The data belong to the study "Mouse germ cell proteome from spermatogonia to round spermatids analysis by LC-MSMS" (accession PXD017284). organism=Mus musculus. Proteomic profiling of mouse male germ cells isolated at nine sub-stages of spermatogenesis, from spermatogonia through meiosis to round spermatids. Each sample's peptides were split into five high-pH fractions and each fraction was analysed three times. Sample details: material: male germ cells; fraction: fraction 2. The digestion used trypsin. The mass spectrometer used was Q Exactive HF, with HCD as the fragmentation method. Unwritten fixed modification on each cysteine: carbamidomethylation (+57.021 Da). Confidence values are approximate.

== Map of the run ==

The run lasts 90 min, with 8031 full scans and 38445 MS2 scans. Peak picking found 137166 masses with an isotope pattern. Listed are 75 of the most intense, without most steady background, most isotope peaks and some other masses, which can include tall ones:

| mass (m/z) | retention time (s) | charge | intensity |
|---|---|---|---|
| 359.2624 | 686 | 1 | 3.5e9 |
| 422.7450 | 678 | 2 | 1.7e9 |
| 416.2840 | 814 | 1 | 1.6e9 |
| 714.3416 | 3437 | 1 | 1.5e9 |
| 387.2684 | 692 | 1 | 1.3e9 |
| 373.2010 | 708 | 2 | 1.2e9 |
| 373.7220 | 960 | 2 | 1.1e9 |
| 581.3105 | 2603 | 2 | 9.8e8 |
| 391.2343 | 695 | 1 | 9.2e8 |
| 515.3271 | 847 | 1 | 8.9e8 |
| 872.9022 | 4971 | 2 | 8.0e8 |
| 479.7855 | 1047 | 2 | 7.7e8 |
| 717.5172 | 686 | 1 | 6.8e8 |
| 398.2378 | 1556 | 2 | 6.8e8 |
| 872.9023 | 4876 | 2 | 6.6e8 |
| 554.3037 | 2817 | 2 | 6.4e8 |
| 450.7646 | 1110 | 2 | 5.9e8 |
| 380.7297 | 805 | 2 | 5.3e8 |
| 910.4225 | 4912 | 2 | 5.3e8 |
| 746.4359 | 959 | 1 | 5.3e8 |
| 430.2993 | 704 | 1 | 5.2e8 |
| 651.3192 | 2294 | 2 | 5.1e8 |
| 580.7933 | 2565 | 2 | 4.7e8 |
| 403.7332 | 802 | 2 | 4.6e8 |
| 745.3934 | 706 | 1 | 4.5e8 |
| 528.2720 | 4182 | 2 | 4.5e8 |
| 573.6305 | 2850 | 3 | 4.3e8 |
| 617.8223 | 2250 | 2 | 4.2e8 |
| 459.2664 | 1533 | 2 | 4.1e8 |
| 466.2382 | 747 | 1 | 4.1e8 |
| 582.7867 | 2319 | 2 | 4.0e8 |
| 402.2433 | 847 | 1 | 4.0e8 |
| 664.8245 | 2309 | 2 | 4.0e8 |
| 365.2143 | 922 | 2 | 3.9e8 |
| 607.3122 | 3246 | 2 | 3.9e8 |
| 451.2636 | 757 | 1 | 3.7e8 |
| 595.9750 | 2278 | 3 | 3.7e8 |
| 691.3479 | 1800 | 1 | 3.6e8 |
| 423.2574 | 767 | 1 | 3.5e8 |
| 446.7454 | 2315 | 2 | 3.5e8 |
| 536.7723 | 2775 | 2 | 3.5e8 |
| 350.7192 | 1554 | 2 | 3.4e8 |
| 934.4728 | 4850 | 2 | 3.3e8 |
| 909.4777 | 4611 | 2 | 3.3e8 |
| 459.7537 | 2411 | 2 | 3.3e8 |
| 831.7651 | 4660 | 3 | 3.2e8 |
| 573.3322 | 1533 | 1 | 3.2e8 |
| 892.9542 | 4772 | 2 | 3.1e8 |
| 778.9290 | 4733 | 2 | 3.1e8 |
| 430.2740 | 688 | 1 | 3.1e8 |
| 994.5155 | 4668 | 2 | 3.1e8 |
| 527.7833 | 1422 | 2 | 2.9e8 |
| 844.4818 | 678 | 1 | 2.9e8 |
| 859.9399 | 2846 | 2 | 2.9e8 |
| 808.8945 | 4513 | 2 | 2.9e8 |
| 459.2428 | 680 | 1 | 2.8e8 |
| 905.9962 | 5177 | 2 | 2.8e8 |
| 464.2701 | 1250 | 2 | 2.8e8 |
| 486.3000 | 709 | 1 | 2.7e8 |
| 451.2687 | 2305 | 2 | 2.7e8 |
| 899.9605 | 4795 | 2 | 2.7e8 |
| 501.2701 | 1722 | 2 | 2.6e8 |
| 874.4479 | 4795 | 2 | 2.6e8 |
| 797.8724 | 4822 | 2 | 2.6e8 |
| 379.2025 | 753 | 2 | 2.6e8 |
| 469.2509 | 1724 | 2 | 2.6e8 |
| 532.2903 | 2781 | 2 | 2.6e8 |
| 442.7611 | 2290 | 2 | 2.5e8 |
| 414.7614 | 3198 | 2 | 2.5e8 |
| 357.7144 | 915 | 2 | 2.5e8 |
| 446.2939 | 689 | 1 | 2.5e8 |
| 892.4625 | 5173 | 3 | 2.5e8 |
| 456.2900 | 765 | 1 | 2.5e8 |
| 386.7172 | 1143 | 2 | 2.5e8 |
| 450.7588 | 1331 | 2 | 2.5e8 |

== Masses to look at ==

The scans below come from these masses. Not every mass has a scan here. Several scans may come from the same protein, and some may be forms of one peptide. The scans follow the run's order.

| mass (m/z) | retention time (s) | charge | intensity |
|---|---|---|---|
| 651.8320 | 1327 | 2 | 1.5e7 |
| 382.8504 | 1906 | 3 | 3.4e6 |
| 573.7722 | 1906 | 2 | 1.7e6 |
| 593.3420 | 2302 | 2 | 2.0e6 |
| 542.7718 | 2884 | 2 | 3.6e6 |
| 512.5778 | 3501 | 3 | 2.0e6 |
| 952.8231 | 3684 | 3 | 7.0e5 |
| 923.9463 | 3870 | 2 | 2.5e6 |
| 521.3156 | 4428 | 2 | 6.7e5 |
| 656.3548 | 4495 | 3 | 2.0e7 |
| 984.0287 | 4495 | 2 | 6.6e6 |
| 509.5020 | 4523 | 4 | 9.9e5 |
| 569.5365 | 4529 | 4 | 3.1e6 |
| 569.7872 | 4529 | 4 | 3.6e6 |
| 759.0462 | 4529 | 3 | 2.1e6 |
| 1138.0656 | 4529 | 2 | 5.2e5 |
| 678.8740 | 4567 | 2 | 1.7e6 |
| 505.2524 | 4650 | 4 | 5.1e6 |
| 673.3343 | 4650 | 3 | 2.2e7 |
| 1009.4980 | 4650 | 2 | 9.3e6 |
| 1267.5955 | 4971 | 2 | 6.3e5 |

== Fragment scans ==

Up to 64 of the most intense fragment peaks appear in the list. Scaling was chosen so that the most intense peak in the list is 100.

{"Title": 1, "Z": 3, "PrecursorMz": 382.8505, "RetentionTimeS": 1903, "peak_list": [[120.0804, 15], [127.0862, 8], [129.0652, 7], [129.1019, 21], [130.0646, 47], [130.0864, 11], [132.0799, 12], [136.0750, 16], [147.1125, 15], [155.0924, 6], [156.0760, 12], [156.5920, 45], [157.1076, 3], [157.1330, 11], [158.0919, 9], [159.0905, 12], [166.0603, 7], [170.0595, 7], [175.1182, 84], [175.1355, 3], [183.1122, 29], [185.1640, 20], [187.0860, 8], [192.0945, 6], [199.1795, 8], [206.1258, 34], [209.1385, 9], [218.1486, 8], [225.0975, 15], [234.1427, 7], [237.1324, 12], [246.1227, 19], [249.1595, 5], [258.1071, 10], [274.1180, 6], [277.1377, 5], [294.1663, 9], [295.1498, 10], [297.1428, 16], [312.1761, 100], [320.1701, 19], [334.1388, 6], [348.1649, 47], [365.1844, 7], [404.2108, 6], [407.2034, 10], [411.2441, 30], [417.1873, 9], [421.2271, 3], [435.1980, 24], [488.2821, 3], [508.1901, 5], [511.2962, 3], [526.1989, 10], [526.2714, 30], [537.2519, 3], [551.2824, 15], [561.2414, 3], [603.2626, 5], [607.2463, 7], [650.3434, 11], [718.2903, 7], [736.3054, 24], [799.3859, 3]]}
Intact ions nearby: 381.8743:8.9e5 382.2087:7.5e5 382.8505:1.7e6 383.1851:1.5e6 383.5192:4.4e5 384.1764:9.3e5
Interpreted peaks: 175.1182: y1 +R, 312.1761: y2 +H, 156.5920: y2++, 411.2441: y3 +V, 206.1258: y3++, 526.2714: y4 +D, 799.3859: y6 +SW, 348.1649: b3 +(-17.03)-QVH, 435.1980: b4 +S, 736.3054: b6 +WD, 157.1076: y1-H2O, 158.0919: y1-NH3, 294.1663: y2-H2O, 295.1498: y2-NH3, 417.1873: b4-H2O, 603.2626: b5-H2O, 718.2903: b6-H2O, 183.1122: a2, 320.1701: a3, 407.2034: a4, 209.1385: VH-CO internal, 225.0975: HS internal, 237.1324: VH internal, 246.1227: SW-CO internal, 274.1180: SW internal, 526.1989: HSWD internal, 159.0905: imm(W)
Best candidate: (-17.03)-QVHSWDVHR
How sure: confident, 99%

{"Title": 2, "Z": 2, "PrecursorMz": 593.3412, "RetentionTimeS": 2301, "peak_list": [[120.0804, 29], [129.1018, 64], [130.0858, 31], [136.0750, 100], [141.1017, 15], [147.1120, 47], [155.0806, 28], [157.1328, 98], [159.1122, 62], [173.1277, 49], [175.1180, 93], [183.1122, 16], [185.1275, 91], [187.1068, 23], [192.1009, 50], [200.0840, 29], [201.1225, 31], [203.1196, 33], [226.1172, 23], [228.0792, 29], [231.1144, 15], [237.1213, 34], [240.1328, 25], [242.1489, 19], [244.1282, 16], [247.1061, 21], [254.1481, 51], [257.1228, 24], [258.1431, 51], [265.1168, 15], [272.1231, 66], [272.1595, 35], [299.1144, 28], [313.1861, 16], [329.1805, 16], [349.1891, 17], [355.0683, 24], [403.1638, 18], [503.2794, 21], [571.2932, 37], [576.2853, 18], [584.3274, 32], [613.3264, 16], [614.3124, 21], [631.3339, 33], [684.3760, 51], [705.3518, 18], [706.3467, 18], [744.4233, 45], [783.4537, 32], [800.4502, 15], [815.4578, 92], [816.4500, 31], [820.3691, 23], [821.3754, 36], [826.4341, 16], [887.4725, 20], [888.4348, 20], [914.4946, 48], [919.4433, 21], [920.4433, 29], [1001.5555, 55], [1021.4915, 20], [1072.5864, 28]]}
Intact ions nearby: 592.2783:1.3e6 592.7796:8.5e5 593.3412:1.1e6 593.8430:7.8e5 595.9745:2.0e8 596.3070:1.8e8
Interpreted peaks: 147.1120: y1 +K, 503.2794: y4 +QVE, 631.3339: y5 +Q, 744.4233: y6 +I, 815.4578: y7 +A, 1001.5555: y9 +SV, 1072.5864: y10 +A, 185.1275: b2 +IA, 272.1595: b3 +S, 129.1018: y1-H2O, 130.0858: y1-NH3, 258.1431: y2-H2O, 613.3264: y5-H2O, 614.3124: y5-NH3, 254.1481: b3-H2O, 157.1328: a2, 313.1861: AIQ internal, 329.1805: ASVA internal
Best candidate: IASVAIQQVEK
How sure: confident, 99%

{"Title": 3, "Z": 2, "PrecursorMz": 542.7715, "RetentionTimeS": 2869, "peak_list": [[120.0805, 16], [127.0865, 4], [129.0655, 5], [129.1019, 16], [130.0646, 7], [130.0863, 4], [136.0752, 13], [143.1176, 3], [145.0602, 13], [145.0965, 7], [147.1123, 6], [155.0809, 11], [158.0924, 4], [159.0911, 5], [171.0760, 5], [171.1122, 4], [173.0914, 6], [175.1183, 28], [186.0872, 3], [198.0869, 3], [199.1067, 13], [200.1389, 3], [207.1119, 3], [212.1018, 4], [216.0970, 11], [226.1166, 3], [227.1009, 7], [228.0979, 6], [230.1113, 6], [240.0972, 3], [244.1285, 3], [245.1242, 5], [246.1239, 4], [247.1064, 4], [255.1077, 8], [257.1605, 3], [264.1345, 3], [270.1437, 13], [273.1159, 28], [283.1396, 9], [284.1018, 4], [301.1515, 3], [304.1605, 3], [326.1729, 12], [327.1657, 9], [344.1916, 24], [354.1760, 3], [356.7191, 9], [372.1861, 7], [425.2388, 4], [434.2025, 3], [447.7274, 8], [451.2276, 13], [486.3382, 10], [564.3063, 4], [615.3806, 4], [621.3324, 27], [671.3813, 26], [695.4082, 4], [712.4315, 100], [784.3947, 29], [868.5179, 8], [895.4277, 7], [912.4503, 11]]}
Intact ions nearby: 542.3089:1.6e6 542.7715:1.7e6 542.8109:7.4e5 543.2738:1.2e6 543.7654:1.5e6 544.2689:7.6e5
Interpreted peaks: 175.1183: y1 +R, 304.1605: y2 +E, 451.2276: y3 +F, 564.3063: y4 +I, 621.3324: y5 +G, 784.3947: y6 +Y, 912.4503: y7 +Q, 173.0914: b2 +AT, 301.1515: b3 +Q, 158.0924: y1-NH3, 434.2025: y3-NH3, 895.4277: y7-NH3, 447.7274: y7-H2O++, 155.0809: b2-H2O, 283.1396: b3-H2O, 145.0965: a2, 120.0805: imm(F), 136.0752: imm(Y)
Best candidate: ATQYGIFER
How sure: confident, 99%
Further peaks fit a co-eluting peptide: SGAGVPEVVLR [z=2] - 145.0602: b2, 216.0970: b3, 273.1159: b4, 372.1861: b5, 486.3382: y4, 615.3806: y5, 712.4315: y6, 868.5179: y8

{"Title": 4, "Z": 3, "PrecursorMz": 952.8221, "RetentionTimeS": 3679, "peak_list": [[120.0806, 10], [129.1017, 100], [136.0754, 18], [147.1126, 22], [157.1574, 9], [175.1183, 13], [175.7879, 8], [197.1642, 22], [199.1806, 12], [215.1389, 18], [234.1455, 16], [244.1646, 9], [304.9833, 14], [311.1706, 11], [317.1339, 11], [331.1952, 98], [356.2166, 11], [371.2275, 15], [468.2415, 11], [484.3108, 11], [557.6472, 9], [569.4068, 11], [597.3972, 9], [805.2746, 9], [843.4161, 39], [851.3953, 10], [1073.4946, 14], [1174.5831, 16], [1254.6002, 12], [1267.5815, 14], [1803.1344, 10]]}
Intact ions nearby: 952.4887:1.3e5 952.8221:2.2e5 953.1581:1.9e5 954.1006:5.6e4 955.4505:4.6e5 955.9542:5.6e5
Interpreted peaks: 147.1126: y1 +K, 234.1455: y2 +S, 331.1952: y3 +P, 843.4161: y9, 1073.4946: y11 +TE, 1267.5815: y13 +GH, 371.2275: b3 +KIE, 484.3108: b4 +I, 597.3972: b5 +I, 129.1017: y1-H2O, 356.2166: IEI internal, 136.0754: imm(Y)
Best candidate: KIEIIEYTPTVTSLGHTEPGGEATPSK as its M+1 isotope
How sure: probable, 90%

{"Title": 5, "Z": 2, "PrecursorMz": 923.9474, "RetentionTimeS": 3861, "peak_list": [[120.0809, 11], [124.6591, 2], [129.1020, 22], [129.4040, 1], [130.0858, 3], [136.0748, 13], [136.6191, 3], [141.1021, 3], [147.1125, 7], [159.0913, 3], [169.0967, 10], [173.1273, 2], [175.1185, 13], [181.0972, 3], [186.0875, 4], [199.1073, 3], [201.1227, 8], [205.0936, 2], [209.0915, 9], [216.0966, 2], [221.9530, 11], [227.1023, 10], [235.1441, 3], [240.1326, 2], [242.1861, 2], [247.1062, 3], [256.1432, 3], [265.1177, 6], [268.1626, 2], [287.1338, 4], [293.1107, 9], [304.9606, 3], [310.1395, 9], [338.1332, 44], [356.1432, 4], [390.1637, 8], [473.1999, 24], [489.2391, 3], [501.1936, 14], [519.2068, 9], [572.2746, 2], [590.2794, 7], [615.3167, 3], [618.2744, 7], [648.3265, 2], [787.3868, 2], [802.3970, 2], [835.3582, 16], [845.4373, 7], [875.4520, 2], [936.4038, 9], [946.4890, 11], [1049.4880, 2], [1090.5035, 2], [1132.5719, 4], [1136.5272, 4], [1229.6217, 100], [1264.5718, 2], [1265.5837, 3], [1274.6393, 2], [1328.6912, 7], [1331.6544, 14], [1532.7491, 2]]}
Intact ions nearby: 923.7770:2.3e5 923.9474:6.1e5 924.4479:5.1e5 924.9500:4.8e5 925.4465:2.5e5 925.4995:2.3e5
Interpreted peaks: 175.1185: y1 +R, 845.4373: y9, 946.4890: y10 +T, 1132.5719: y11 +W, 1229.6217: y12 +P, 615.3167: y12++, 1328.6912: y13 +V, 227.1023: b2 +EP, 356.1432: b3 +E, 519.2068: b4 +Y, 618.2744: b5 +V, 209.0915: b2-H2O, 338.1332: b3-H2O, 501.1936: b4-H2O, 199.1073: a2, 590.2794: a5, 265.1177: EY-CO internal, 293.1107: EY internal, 390.1637: PEY internal, 136.0748: imm(Y), 159.0913: imm(W)
Best candidate: EPEYVPWTATSGPSGIR
How sure: confident, 99%
Further peaks fit a co-eluting peptide: KQGSASEVSTNFPAVQSLTPSSMEER [z=3] - 787.3868: b8, 835.3582: y7, 936.4038: y8, 1049.4880: y9, 1136.5272: y10, 1264.5718: y11

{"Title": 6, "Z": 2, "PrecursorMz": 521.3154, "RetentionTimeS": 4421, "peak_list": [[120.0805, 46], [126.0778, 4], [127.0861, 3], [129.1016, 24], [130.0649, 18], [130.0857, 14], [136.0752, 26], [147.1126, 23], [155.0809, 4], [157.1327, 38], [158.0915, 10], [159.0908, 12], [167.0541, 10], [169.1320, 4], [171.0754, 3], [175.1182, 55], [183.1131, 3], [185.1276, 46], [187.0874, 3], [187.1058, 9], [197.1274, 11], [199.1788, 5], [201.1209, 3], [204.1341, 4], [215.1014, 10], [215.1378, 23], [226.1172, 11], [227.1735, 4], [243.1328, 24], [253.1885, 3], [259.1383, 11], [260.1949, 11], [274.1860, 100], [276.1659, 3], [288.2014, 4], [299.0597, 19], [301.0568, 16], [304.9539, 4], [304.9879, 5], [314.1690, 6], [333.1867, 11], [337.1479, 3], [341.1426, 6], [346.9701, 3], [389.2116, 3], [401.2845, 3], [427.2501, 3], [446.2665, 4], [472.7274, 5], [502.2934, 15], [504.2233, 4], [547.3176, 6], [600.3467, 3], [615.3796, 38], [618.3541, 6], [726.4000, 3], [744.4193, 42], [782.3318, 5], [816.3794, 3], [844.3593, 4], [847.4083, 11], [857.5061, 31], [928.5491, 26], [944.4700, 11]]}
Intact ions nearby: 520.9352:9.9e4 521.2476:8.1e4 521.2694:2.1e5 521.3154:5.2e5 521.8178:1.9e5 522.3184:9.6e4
Interpreted peaks: 175.1182: y1 +R, 274.1860: y2 +V, 389.2116: y3 +D, 502.2934: y4 +L, 615.3796: y5 +L, 744.4193: y6 +E, 857.5061: y7 +I, 928.5491: y8 +A, 185.1276: b2 +IA, 427.2501: b4 +IE, 158.0915: y1-NH3, 157.1327: a2, 199.1788: LL-CO internal, 215.1378: IE-CO internal, 227.1735: LL internal, 243.1328: IE internal, 314.1690: AIE internal
Best candidate: IAIELLDVR
How sure: confident, 99%
Further peaks fit a co-eluting peptide: VDFPQDQLATLTGR [z=3] - 215.1014: b2, 333.1867: y3, 446.2665: y4, 547.3176: y5, 618.3541: y6

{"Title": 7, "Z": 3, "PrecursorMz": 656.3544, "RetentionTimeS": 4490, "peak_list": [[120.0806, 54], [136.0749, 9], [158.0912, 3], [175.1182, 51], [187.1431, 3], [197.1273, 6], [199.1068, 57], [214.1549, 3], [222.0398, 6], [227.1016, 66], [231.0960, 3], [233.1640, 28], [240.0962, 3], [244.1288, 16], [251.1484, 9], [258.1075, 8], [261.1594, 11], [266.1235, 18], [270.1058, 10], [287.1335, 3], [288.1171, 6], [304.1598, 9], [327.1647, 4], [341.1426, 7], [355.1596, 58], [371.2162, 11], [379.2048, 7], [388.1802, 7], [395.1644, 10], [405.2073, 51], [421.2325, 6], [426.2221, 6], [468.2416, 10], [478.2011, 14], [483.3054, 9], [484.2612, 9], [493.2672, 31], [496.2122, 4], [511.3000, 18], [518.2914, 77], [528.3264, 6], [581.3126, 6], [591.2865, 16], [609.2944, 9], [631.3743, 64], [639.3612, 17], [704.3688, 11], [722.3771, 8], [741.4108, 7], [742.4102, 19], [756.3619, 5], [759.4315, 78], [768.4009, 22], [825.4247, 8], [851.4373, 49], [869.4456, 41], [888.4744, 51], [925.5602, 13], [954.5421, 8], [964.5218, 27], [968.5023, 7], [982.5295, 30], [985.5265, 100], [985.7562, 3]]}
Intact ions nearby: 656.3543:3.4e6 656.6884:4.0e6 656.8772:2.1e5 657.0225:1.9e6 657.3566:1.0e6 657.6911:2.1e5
Interpreted peaks: 175.1182: y1 +R, 304.1598: y2 +E, 405.2073: y3 +T, 518.2914: y4 +L, 631.3743: y5 +L, 759.4315: y6 +Q, 888.4744: y7 +E, 985.5265: y8 +P, 493.2672: y8++, 261.1594: b2 +FL, 511.3000: b4 +LH, 639.3612: b5 +Q, 768.4009: b6 +E, 869.4456: b7 +T, 982.5295: b8 +L, 158.0912: y1-NH3, 287.1335: y2-NH3, 388.1802: y3-NH3, 742.4102: y6-NH3, 371.2162: y6-H2O++, 968.5023: y8-NH3, 484.2612: y8-H2O++, 851.4373: b7-H2O, 426.2221: b7-H2O++, 964.5218: b8-H2O, 233.1640: a2, 483.3054: a4, 954.5421: a8, 199.1068: PE-CO internal, 227.1016: PE internal, 231.0960: ET internal, 240.0962: QE-H2O internal, 251.1484: LH internal, 258.1075: QE internal, 266.1235: HQ internal, 355.1596: PEQ internal, 379.2048: LHQ internal, 395.1644: HQE internal, 468.2416: LPEQ internal, 496.2122: HQET internal, 120.0806: imm(F)
Best candidate: FLLHQETLPEQLLTER
How sure: confident, 99%

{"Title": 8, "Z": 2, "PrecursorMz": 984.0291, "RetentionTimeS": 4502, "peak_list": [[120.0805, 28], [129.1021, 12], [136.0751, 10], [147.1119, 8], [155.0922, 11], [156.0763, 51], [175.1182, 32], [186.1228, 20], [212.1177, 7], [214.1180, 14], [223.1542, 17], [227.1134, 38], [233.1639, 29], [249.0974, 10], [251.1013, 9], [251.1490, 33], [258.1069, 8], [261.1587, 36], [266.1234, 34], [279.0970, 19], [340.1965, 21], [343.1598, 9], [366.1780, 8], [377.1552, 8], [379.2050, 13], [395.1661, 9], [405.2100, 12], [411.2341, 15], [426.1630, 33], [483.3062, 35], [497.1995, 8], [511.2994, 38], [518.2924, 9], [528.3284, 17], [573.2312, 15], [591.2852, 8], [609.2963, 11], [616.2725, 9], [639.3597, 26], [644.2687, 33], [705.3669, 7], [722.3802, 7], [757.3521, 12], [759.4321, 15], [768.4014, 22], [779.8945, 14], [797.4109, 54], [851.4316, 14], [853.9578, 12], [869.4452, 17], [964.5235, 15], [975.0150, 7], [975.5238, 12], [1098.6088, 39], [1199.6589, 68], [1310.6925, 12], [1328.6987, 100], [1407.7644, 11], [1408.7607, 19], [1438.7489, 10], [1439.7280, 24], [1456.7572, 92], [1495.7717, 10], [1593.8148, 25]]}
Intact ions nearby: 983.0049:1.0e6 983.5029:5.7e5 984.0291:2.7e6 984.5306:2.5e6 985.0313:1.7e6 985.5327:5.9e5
Same neutral mass as scan 7, at another charge and at about the same time. Recurring here: that scan's b4, b5, b6, b7, y1, y3, y4 and y6.
Interpreted peaks: 175.1182: y1 +R, 405.2100: y3 +TE, 518.2924: y4 +L, 759.4321: y6 +QL, 1098.6088: y9 +LPE, 1199.6589: y10 +T, 1328.6987: y11 +E, 1456.7572: y12 +Q, 1593.8148: y13 +H, 797.4109: y13++, 853.9578: y14++ +L, 261.1587: b2 +FL, 511.2994: b4 +LH, 639.3597: b5 +Q, 768.4014: b6 +E, 869.4452: b7 +T, 1310.6925: y11-H2O, 1438.7489: y12-H2O, 1439.7280: y12-NH3, 851.4316: b7-H2O, 964.5235: b8-H2O, 233.1639: a2, 483.3062: a4, 975.0150: p-H2O++, 975.5238: p-NH3++, 223.1542: LH-CO internal, 251.1490: LH internal, 258.1069: QE internal, 266.1234: HQ internal, 377.1552: HQE-H2O internal, 379.2050: LHQ internal, 395.1661: HQE internal, 120.0805: imm(F)
Best candidate: FLLHQETLPEQLLTER
How sure: confident, 99%

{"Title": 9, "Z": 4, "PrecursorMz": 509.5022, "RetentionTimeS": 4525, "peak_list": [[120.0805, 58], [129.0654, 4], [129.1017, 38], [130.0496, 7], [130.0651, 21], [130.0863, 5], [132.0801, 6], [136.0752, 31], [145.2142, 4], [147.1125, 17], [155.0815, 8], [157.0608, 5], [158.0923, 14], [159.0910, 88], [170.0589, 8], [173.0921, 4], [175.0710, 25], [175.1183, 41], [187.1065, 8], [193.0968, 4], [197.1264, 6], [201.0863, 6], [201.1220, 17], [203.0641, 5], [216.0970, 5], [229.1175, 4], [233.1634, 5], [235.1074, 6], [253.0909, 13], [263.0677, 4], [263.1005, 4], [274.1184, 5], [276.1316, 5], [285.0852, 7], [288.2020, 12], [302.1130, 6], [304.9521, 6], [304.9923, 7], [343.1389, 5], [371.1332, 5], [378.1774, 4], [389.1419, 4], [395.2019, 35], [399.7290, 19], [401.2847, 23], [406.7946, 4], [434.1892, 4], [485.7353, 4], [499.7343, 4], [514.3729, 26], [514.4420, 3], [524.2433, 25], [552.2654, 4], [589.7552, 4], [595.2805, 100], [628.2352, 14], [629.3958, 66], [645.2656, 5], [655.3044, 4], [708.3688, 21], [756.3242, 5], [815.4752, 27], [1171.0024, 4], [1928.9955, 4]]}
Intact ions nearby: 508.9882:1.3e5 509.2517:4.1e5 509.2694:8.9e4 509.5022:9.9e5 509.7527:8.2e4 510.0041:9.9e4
Interpreted peaks: 175.1183: y1 +R, 395.2019: y3 +GY, 524.2433: y4 +E, 595.2805: y5 +A, 708.3688: y6 +I, 253.0909: b2 +HD, 628.2352: b5 +M(+15.99)LD, 756.3242: b6 +K, 499.7343: b8++ +EI, 158.0923: y1-NH3, 378.1774: y3-NH3, 434.1892: b7-H2O++, 655.3044: b11-NH3++, 136.0752: imm(Y)
Best candidate: HDM(+15.99)LDKEISQLIAEGYR as its M+1 isotope
How sure: confident, 99%

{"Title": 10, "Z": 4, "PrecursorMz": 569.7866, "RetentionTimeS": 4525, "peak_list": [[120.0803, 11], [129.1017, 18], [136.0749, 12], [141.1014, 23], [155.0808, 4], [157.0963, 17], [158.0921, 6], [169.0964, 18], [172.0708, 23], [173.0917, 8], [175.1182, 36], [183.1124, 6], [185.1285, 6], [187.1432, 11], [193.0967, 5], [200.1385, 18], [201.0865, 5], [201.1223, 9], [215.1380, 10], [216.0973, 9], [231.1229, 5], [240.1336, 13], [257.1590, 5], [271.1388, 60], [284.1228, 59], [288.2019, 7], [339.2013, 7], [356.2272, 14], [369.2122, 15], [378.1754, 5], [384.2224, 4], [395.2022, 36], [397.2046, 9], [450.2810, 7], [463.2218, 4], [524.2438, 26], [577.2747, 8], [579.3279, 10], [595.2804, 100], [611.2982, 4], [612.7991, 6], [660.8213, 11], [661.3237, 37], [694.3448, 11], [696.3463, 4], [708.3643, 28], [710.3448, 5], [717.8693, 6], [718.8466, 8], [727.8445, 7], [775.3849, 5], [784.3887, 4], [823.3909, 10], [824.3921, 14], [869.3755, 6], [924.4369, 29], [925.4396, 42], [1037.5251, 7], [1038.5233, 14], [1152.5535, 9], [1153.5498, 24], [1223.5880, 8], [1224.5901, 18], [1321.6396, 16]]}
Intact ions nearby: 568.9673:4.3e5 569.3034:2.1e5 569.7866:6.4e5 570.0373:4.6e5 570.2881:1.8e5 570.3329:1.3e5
Interpreted peaks: 175.1182: y1 +R, 524.2438: y4 +EGY, 595.2804: y5 +A, 708.3643: y6 +I, 395.2022: b3 +EKH, 869.3755: b7, 727.8445: b12++, 784.3887: b13++ +L, 158.0921: y1-NH3, 577.2747: y5-H2O, 240.1336: b2-H2O, 378.1754: b3-NH3, 611.2982: b10-H2O++, 718.8466: b12-H2O++, 775.3849: b13-H2O++, 136.0749: imm(Y)
Best candidate: EKHDMLDKEISQLIAEGYR as its M+1 isotope
How sure: probable, 90%

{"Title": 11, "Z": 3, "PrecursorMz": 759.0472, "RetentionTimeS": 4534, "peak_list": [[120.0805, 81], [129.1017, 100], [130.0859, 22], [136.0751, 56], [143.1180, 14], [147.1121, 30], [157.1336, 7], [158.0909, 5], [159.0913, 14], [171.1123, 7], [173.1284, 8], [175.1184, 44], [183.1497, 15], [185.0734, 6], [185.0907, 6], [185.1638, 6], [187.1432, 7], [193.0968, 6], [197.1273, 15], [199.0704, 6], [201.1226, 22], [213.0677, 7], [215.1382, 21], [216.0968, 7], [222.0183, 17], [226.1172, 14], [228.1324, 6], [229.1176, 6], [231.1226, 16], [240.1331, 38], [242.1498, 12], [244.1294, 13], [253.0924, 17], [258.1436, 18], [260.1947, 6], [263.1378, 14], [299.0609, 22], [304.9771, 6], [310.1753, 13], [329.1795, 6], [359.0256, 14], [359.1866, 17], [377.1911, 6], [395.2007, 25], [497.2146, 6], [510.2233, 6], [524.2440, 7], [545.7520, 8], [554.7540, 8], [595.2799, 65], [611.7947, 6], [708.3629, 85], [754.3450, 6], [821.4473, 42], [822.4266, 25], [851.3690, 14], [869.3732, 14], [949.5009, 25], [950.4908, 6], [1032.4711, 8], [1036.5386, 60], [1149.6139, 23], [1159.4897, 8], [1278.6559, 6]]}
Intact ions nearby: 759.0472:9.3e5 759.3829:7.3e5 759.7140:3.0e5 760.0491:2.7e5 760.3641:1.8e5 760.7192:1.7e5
Interpreted peaks: 175.1184: y1 +R, 524.2440: y4 +EGY, 595.2799: y5 +A, 708.3629: y6 +I, 821.4473: y7 +L, 949.5009: y8 +Q, 1036.5386: y9 +S, 1149.6139: y10 +I, 1278.6559: y11 +E, 258.1436: b2 +EK, 395.2007: b3 +H, 510.2233: b4 +D, 754.3450: b6 +ML, 869.3732: b7 +D, 158.0909: y1-NH3, 240.1331: b2-H2O, 377.1911: b3-H2O, 851.3690: b7-H2O, 554.7540: b9-H2O++, 611.7947: b10-NH3++, 173.1284: IS-CO internal, 201.1226: IS internal, 216.0968: SQ internal, 229.1176: LD internal, 242.1498: QL internal, 244.1294: DK internal, 253.0924: HD internal, 329.1795: ISQ internal, 497.2146: HDML internal, 136.0751: imm(Y)
Best candidate: EKHDMLDKEISQLIAEGYR
How sure: confident, 99%

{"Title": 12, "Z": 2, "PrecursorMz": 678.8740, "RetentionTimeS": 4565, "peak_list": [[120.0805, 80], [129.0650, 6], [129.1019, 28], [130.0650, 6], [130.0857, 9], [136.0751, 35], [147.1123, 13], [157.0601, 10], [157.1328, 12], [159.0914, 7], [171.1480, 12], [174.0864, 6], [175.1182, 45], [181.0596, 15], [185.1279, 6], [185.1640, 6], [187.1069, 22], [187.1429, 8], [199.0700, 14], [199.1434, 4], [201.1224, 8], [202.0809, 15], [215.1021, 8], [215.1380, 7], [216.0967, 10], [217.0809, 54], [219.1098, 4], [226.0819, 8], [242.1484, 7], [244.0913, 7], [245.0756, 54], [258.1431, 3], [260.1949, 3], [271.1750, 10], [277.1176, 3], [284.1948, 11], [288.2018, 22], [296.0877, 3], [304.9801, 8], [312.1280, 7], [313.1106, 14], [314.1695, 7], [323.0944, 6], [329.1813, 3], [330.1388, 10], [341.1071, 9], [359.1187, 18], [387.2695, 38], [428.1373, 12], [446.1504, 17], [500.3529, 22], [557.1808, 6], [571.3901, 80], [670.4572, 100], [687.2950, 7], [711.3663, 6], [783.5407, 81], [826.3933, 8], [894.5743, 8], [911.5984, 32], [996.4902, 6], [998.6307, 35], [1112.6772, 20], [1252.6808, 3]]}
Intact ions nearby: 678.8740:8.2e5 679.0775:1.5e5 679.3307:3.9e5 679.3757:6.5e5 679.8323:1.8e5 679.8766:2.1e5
Interpreted peaks: 175.1182: y1 +R, 288.2018: y2 +L, 387.2695: y3 +V, 500.3529: y4 +I, 571.3901: y5 +A, 670.4572: y6 +V, 783.5407: y7 +L, 911.5984: y8 +Q, 998.6307: y9 +S, 1112.6772: y10 +N, 245.0756: b2 +DE, 359.1187: b3 +N, 446.1504: b4 +S, 687.2950: b6 +QL, 271.1750: y2-NH3, 894.5743: y8-NH3, 341.1071: b3-H2O, 428.1373: b4-H2O, 557.1808: b5-NH3, 217.0809: a2, 157.1328: AI-CO internal, 174.0864: NS-CO internal, 185.1279: AI internal, 202.0809: NS internal, 216.0967: SQ internal, 226.0819: EN-H2O internal, 242.1484: QL internal, 244.0913: EN internal, 284.1948: LVA internal, 312.1280: NSQ-H2O internal, 329.1813: SQL internal, 330.1388: NSQ internal
Best candidate: DENSQLVAIVLR
How sure: confident, 99%

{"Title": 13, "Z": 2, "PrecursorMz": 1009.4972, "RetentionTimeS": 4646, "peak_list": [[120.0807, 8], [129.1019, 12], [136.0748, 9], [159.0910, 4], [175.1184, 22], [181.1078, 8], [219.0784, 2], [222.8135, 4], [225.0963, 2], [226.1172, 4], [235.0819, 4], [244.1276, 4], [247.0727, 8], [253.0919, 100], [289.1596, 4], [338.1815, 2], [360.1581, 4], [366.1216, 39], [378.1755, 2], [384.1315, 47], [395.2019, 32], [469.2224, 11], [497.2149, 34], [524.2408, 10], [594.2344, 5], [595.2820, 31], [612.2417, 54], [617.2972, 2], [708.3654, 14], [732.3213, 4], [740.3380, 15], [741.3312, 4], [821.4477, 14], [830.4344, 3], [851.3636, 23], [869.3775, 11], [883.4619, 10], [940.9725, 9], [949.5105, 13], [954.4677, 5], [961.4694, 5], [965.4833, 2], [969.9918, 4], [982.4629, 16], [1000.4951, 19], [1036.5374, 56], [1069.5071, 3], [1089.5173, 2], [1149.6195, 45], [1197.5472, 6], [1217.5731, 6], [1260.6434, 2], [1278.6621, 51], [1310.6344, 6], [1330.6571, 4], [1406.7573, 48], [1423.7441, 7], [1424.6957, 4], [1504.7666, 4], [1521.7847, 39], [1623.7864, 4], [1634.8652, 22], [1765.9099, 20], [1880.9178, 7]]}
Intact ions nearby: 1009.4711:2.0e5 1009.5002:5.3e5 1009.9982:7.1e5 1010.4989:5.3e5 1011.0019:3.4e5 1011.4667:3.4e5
Relative to scan 11, the neutral mass is about 257.14 Da lighter. Shared peaks include scan 11's y4, y5, y6, y7, y8, y9, y10 and y11. Moved by the same mass: that scan's b6 to 497.2149 (b4 here), b7 to 612.2417 (b5 here).
Interpreted peaks: 175.1184: y1 +R, 338.1815: y2 +Y, 395.2019: y3 +G, 524.2408: y4 +E, 595.2820: y5 +A, 708.3654: y6 +I, 821.4477: y7 +L, 949.5105: y8 +Q, 1036.5374: y9 +S, 1149.6195: y10 +I, 1278.6621: y11 +E, 1406.7573: y12 +K, 1521.7847: y13 +D, 1634.8652: y14 +L, 1765.9099: y15 +M, 883.4619: y15++, 1880.9178: y16 +D, 940.9725: y16++, 253.0919: b2 +HD, 384.1315: b3 +M, 497.2149: b4 +L, 612.2417: b5 +D, 740.3380: b6 +K, 869.3775: b7 +E, 982.4629: b8 +I, 1197.5472: b10 +SQ, 1310.6344: b11 +L, 1623.7864: b14 +IAE, 378.1755: y3-NH3, 1260.6434: y11-H2O, 1504.7666: y13-NH3, 235.0819: b2-H2O, 366.1216: b3-H2O, 594.2344: b5-H2O, 851.3636: b7-H2O, 225.0963: a2, 469.2224: a4, 954.4677: a8, 1000.4951: p-H2O++, 219.0784: DM-CO internal, 244.1276: DK internal, 247.0727: DM internal, 360.1581: DML internal, 136.0748: imm(Y)
Best candidate: HDMLDKEISQLIAEGYR
How sure: confident, 99%

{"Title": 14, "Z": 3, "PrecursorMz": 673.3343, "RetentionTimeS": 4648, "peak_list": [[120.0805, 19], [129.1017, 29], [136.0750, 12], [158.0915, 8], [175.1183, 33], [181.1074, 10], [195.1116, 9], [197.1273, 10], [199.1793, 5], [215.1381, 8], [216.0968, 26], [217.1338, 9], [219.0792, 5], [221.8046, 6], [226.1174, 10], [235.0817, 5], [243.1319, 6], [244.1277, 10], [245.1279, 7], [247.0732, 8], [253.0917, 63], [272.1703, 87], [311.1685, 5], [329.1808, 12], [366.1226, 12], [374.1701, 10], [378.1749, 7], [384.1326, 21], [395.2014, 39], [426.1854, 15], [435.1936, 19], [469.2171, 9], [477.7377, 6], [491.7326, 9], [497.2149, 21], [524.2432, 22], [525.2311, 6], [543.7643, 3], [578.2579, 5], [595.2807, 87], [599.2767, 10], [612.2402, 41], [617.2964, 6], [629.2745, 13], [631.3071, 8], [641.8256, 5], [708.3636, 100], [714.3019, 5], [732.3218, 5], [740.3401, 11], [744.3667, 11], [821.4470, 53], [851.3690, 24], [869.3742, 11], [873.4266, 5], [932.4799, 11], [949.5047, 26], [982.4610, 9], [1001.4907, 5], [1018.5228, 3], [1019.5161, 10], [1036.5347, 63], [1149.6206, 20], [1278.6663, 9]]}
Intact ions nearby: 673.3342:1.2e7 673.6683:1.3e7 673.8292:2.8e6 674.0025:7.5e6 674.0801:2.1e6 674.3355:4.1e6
Same neutral mass as scan 13, at another charge and at about the same time. The peaks in common include that scan's y4, y5, y6, y7, y8, y9, y10 and y11.
Interpreted peaks: 175.1183: y1 +R, 395.2014: y3 +GY, 524.2432: y4 +E, 595.2807: y5 +A, 708.3636: y6 +I, 821.4470: y7 +L, 949.5047: y8 +Q, 1036.5347: y9 +S, 1149.6206: y10 +I, 1278.6663: y11 +E, 253.0917: b2 +HD, 384.1326: b3 +M, 497.2149: b4 +L, 612.2402: b5 +D, 740.3401: b6 +K, 869.3742: b7 +E, 435.1936: b7++, 982.4610: b8 +I, 491.7326: b8++, 599.2767: b10++ +SQ, 158.0915: y1-NH3, 378.1749: y3-NH3, 578.2579: y5-NH3, 932.4799: y8-NH3, 1018.5228: y9-H2O, 1019.5161: y9-NH3, 235.0817: b2-H2O, 366.1226: b3-H2O, 851.3690: b7-H2O, 426.1854: b7-H2O++, 469.2171: a4, 215.1381: EI-CO internal, 216.0968: SQ internal, 219.0792: DM-CO internal, 243.1319: EI internal, 244.1277: DK internal, 247.0732: DM internal, 311.1685: ISQ-H2O internal, 329.1808: ISQ internal, 136.0750: imm(Y)
Best candidate: HDMLDKEISQLIAEGYR
How sure: confident, 99%

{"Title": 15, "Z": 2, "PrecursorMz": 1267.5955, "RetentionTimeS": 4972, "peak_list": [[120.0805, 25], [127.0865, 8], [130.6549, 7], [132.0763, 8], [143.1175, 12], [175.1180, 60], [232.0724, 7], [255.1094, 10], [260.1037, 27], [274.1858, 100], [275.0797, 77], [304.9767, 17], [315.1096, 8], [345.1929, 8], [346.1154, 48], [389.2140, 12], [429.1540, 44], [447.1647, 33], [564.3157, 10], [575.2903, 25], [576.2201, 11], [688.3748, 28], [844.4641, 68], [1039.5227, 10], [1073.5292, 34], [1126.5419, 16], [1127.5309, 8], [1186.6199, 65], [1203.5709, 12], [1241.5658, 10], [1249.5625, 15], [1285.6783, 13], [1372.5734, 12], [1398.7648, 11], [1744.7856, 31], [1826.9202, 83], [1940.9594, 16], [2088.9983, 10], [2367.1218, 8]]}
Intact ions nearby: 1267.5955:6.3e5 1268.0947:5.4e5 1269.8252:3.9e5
Interpreted peaks: 175.1180: y1 +R, 274.1858: y2 +V, 389.2140: y3 +D, 575.2903: y4 +W, 688.3748: y5 +L, 844.4641: y7 +GV, 1073.5292: y9 +ND, 1186.6199: y10 +L, 1285.6783: y11 +V, 1398.7648: y12 +L, 1826.9202: y16, 1940.9594: y17 +N, 275.0797: b2 +NC, 346.1154: b3 +A, 447.1647: b4 +T, 429.1540: b4-H2O, 576.2201: b5-H2O, 232.0724: CA internal, 120.0805: imm(F)
Best candidate: NCATFNPTDDLVLNDGVLWDVR
How sure: confident, 99%

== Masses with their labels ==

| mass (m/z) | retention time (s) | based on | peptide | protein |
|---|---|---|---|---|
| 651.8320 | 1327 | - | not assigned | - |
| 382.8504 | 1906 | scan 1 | (-17.03)-QVHSWDVHR | Nup133 |
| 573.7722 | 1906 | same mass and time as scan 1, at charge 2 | (-17.03)-QVHSWDVHR | Nup133 |
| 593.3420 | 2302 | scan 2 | IASVAIQQVEK | Fastkd1 |
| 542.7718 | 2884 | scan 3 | ATQYGIFER | Zdhhc13 |
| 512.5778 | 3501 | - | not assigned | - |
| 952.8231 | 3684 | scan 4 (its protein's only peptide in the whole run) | KIEIIEYTPTVTSLGHTEPGGEATPSK as its M+1 isotope | Ssh2 (rests on one peptide) |
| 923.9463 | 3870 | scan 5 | EPEYVPWTATSGPSGIR | Nup133 |
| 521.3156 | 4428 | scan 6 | IAIELLDVR | Fastkd1 |
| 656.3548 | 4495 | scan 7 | FLLHQETLPEQLLTER | Nup133 |
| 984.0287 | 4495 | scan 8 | FLLHQETLPEQLLTER | Nup133 |
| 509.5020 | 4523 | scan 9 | HDM(+15.99)LDKEISQLIAEGYR as its M+1 isotope | Swi5 |
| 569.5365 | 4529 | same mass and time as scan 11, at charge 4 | EKHDMLDKEISQLIAEGYR | Swi5 |
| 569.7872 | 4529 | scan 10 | EKHDMLDKEISQLIAEGYR as its M+1 isotope | Swi5 |
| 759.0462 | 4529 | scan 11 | EKHDMLDKEISQLIAEGYR | Swi5 |
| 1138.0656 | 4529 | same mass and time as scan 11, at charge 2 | EKHDMLDKEISQLIAEGYR | Swi5 |
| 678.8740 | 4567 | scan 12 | DENSQLVAIVLR | Dcaf1 |
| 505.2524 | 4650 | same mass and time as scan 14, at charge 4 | HDMLDKEISQLIAEGYR | Swi5 |
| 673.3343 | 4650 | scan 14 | HDMLDKEISQLIAEGYR | Swi5 |
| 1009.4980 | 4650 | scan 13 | HDMLDKEISQLIAEGYR | Swi5 |
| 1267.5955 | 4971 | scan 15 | NCATFNPTDDLVLNDGVLWDVR | Dcaf1 |

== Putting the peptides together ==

- Scans 1, 5, 7 and 8: 3 peptides of Nuclear pore complex protein Nup133 (Nup133, Q8R0G9). These scans cover residues 305-313, 758-774 and 1000-1015 of its 1155 residues.
- Scans 2 and 6: 2 peptides of FAST kinase domain-containing protein 1, mitochondrial (Fastkd1, Q6DI86). These scans cover residues 543-553 and 761-769 of its 829 residues.
- Scans 9, 10, 11, 13 and 14: 2 peptides of DNA repair protein SWI5 homolog (Swi5, A0A0A0MQ99). These scans cover residues 64-82 of its 131 residues.
- Scans 12 and 15: 2 peptides of DDB1- and CUL4-associated factor 1 (Dcaf1, Q80TR8). These scans cover residues 166-177 and 1225-1246 of its 1506 residues.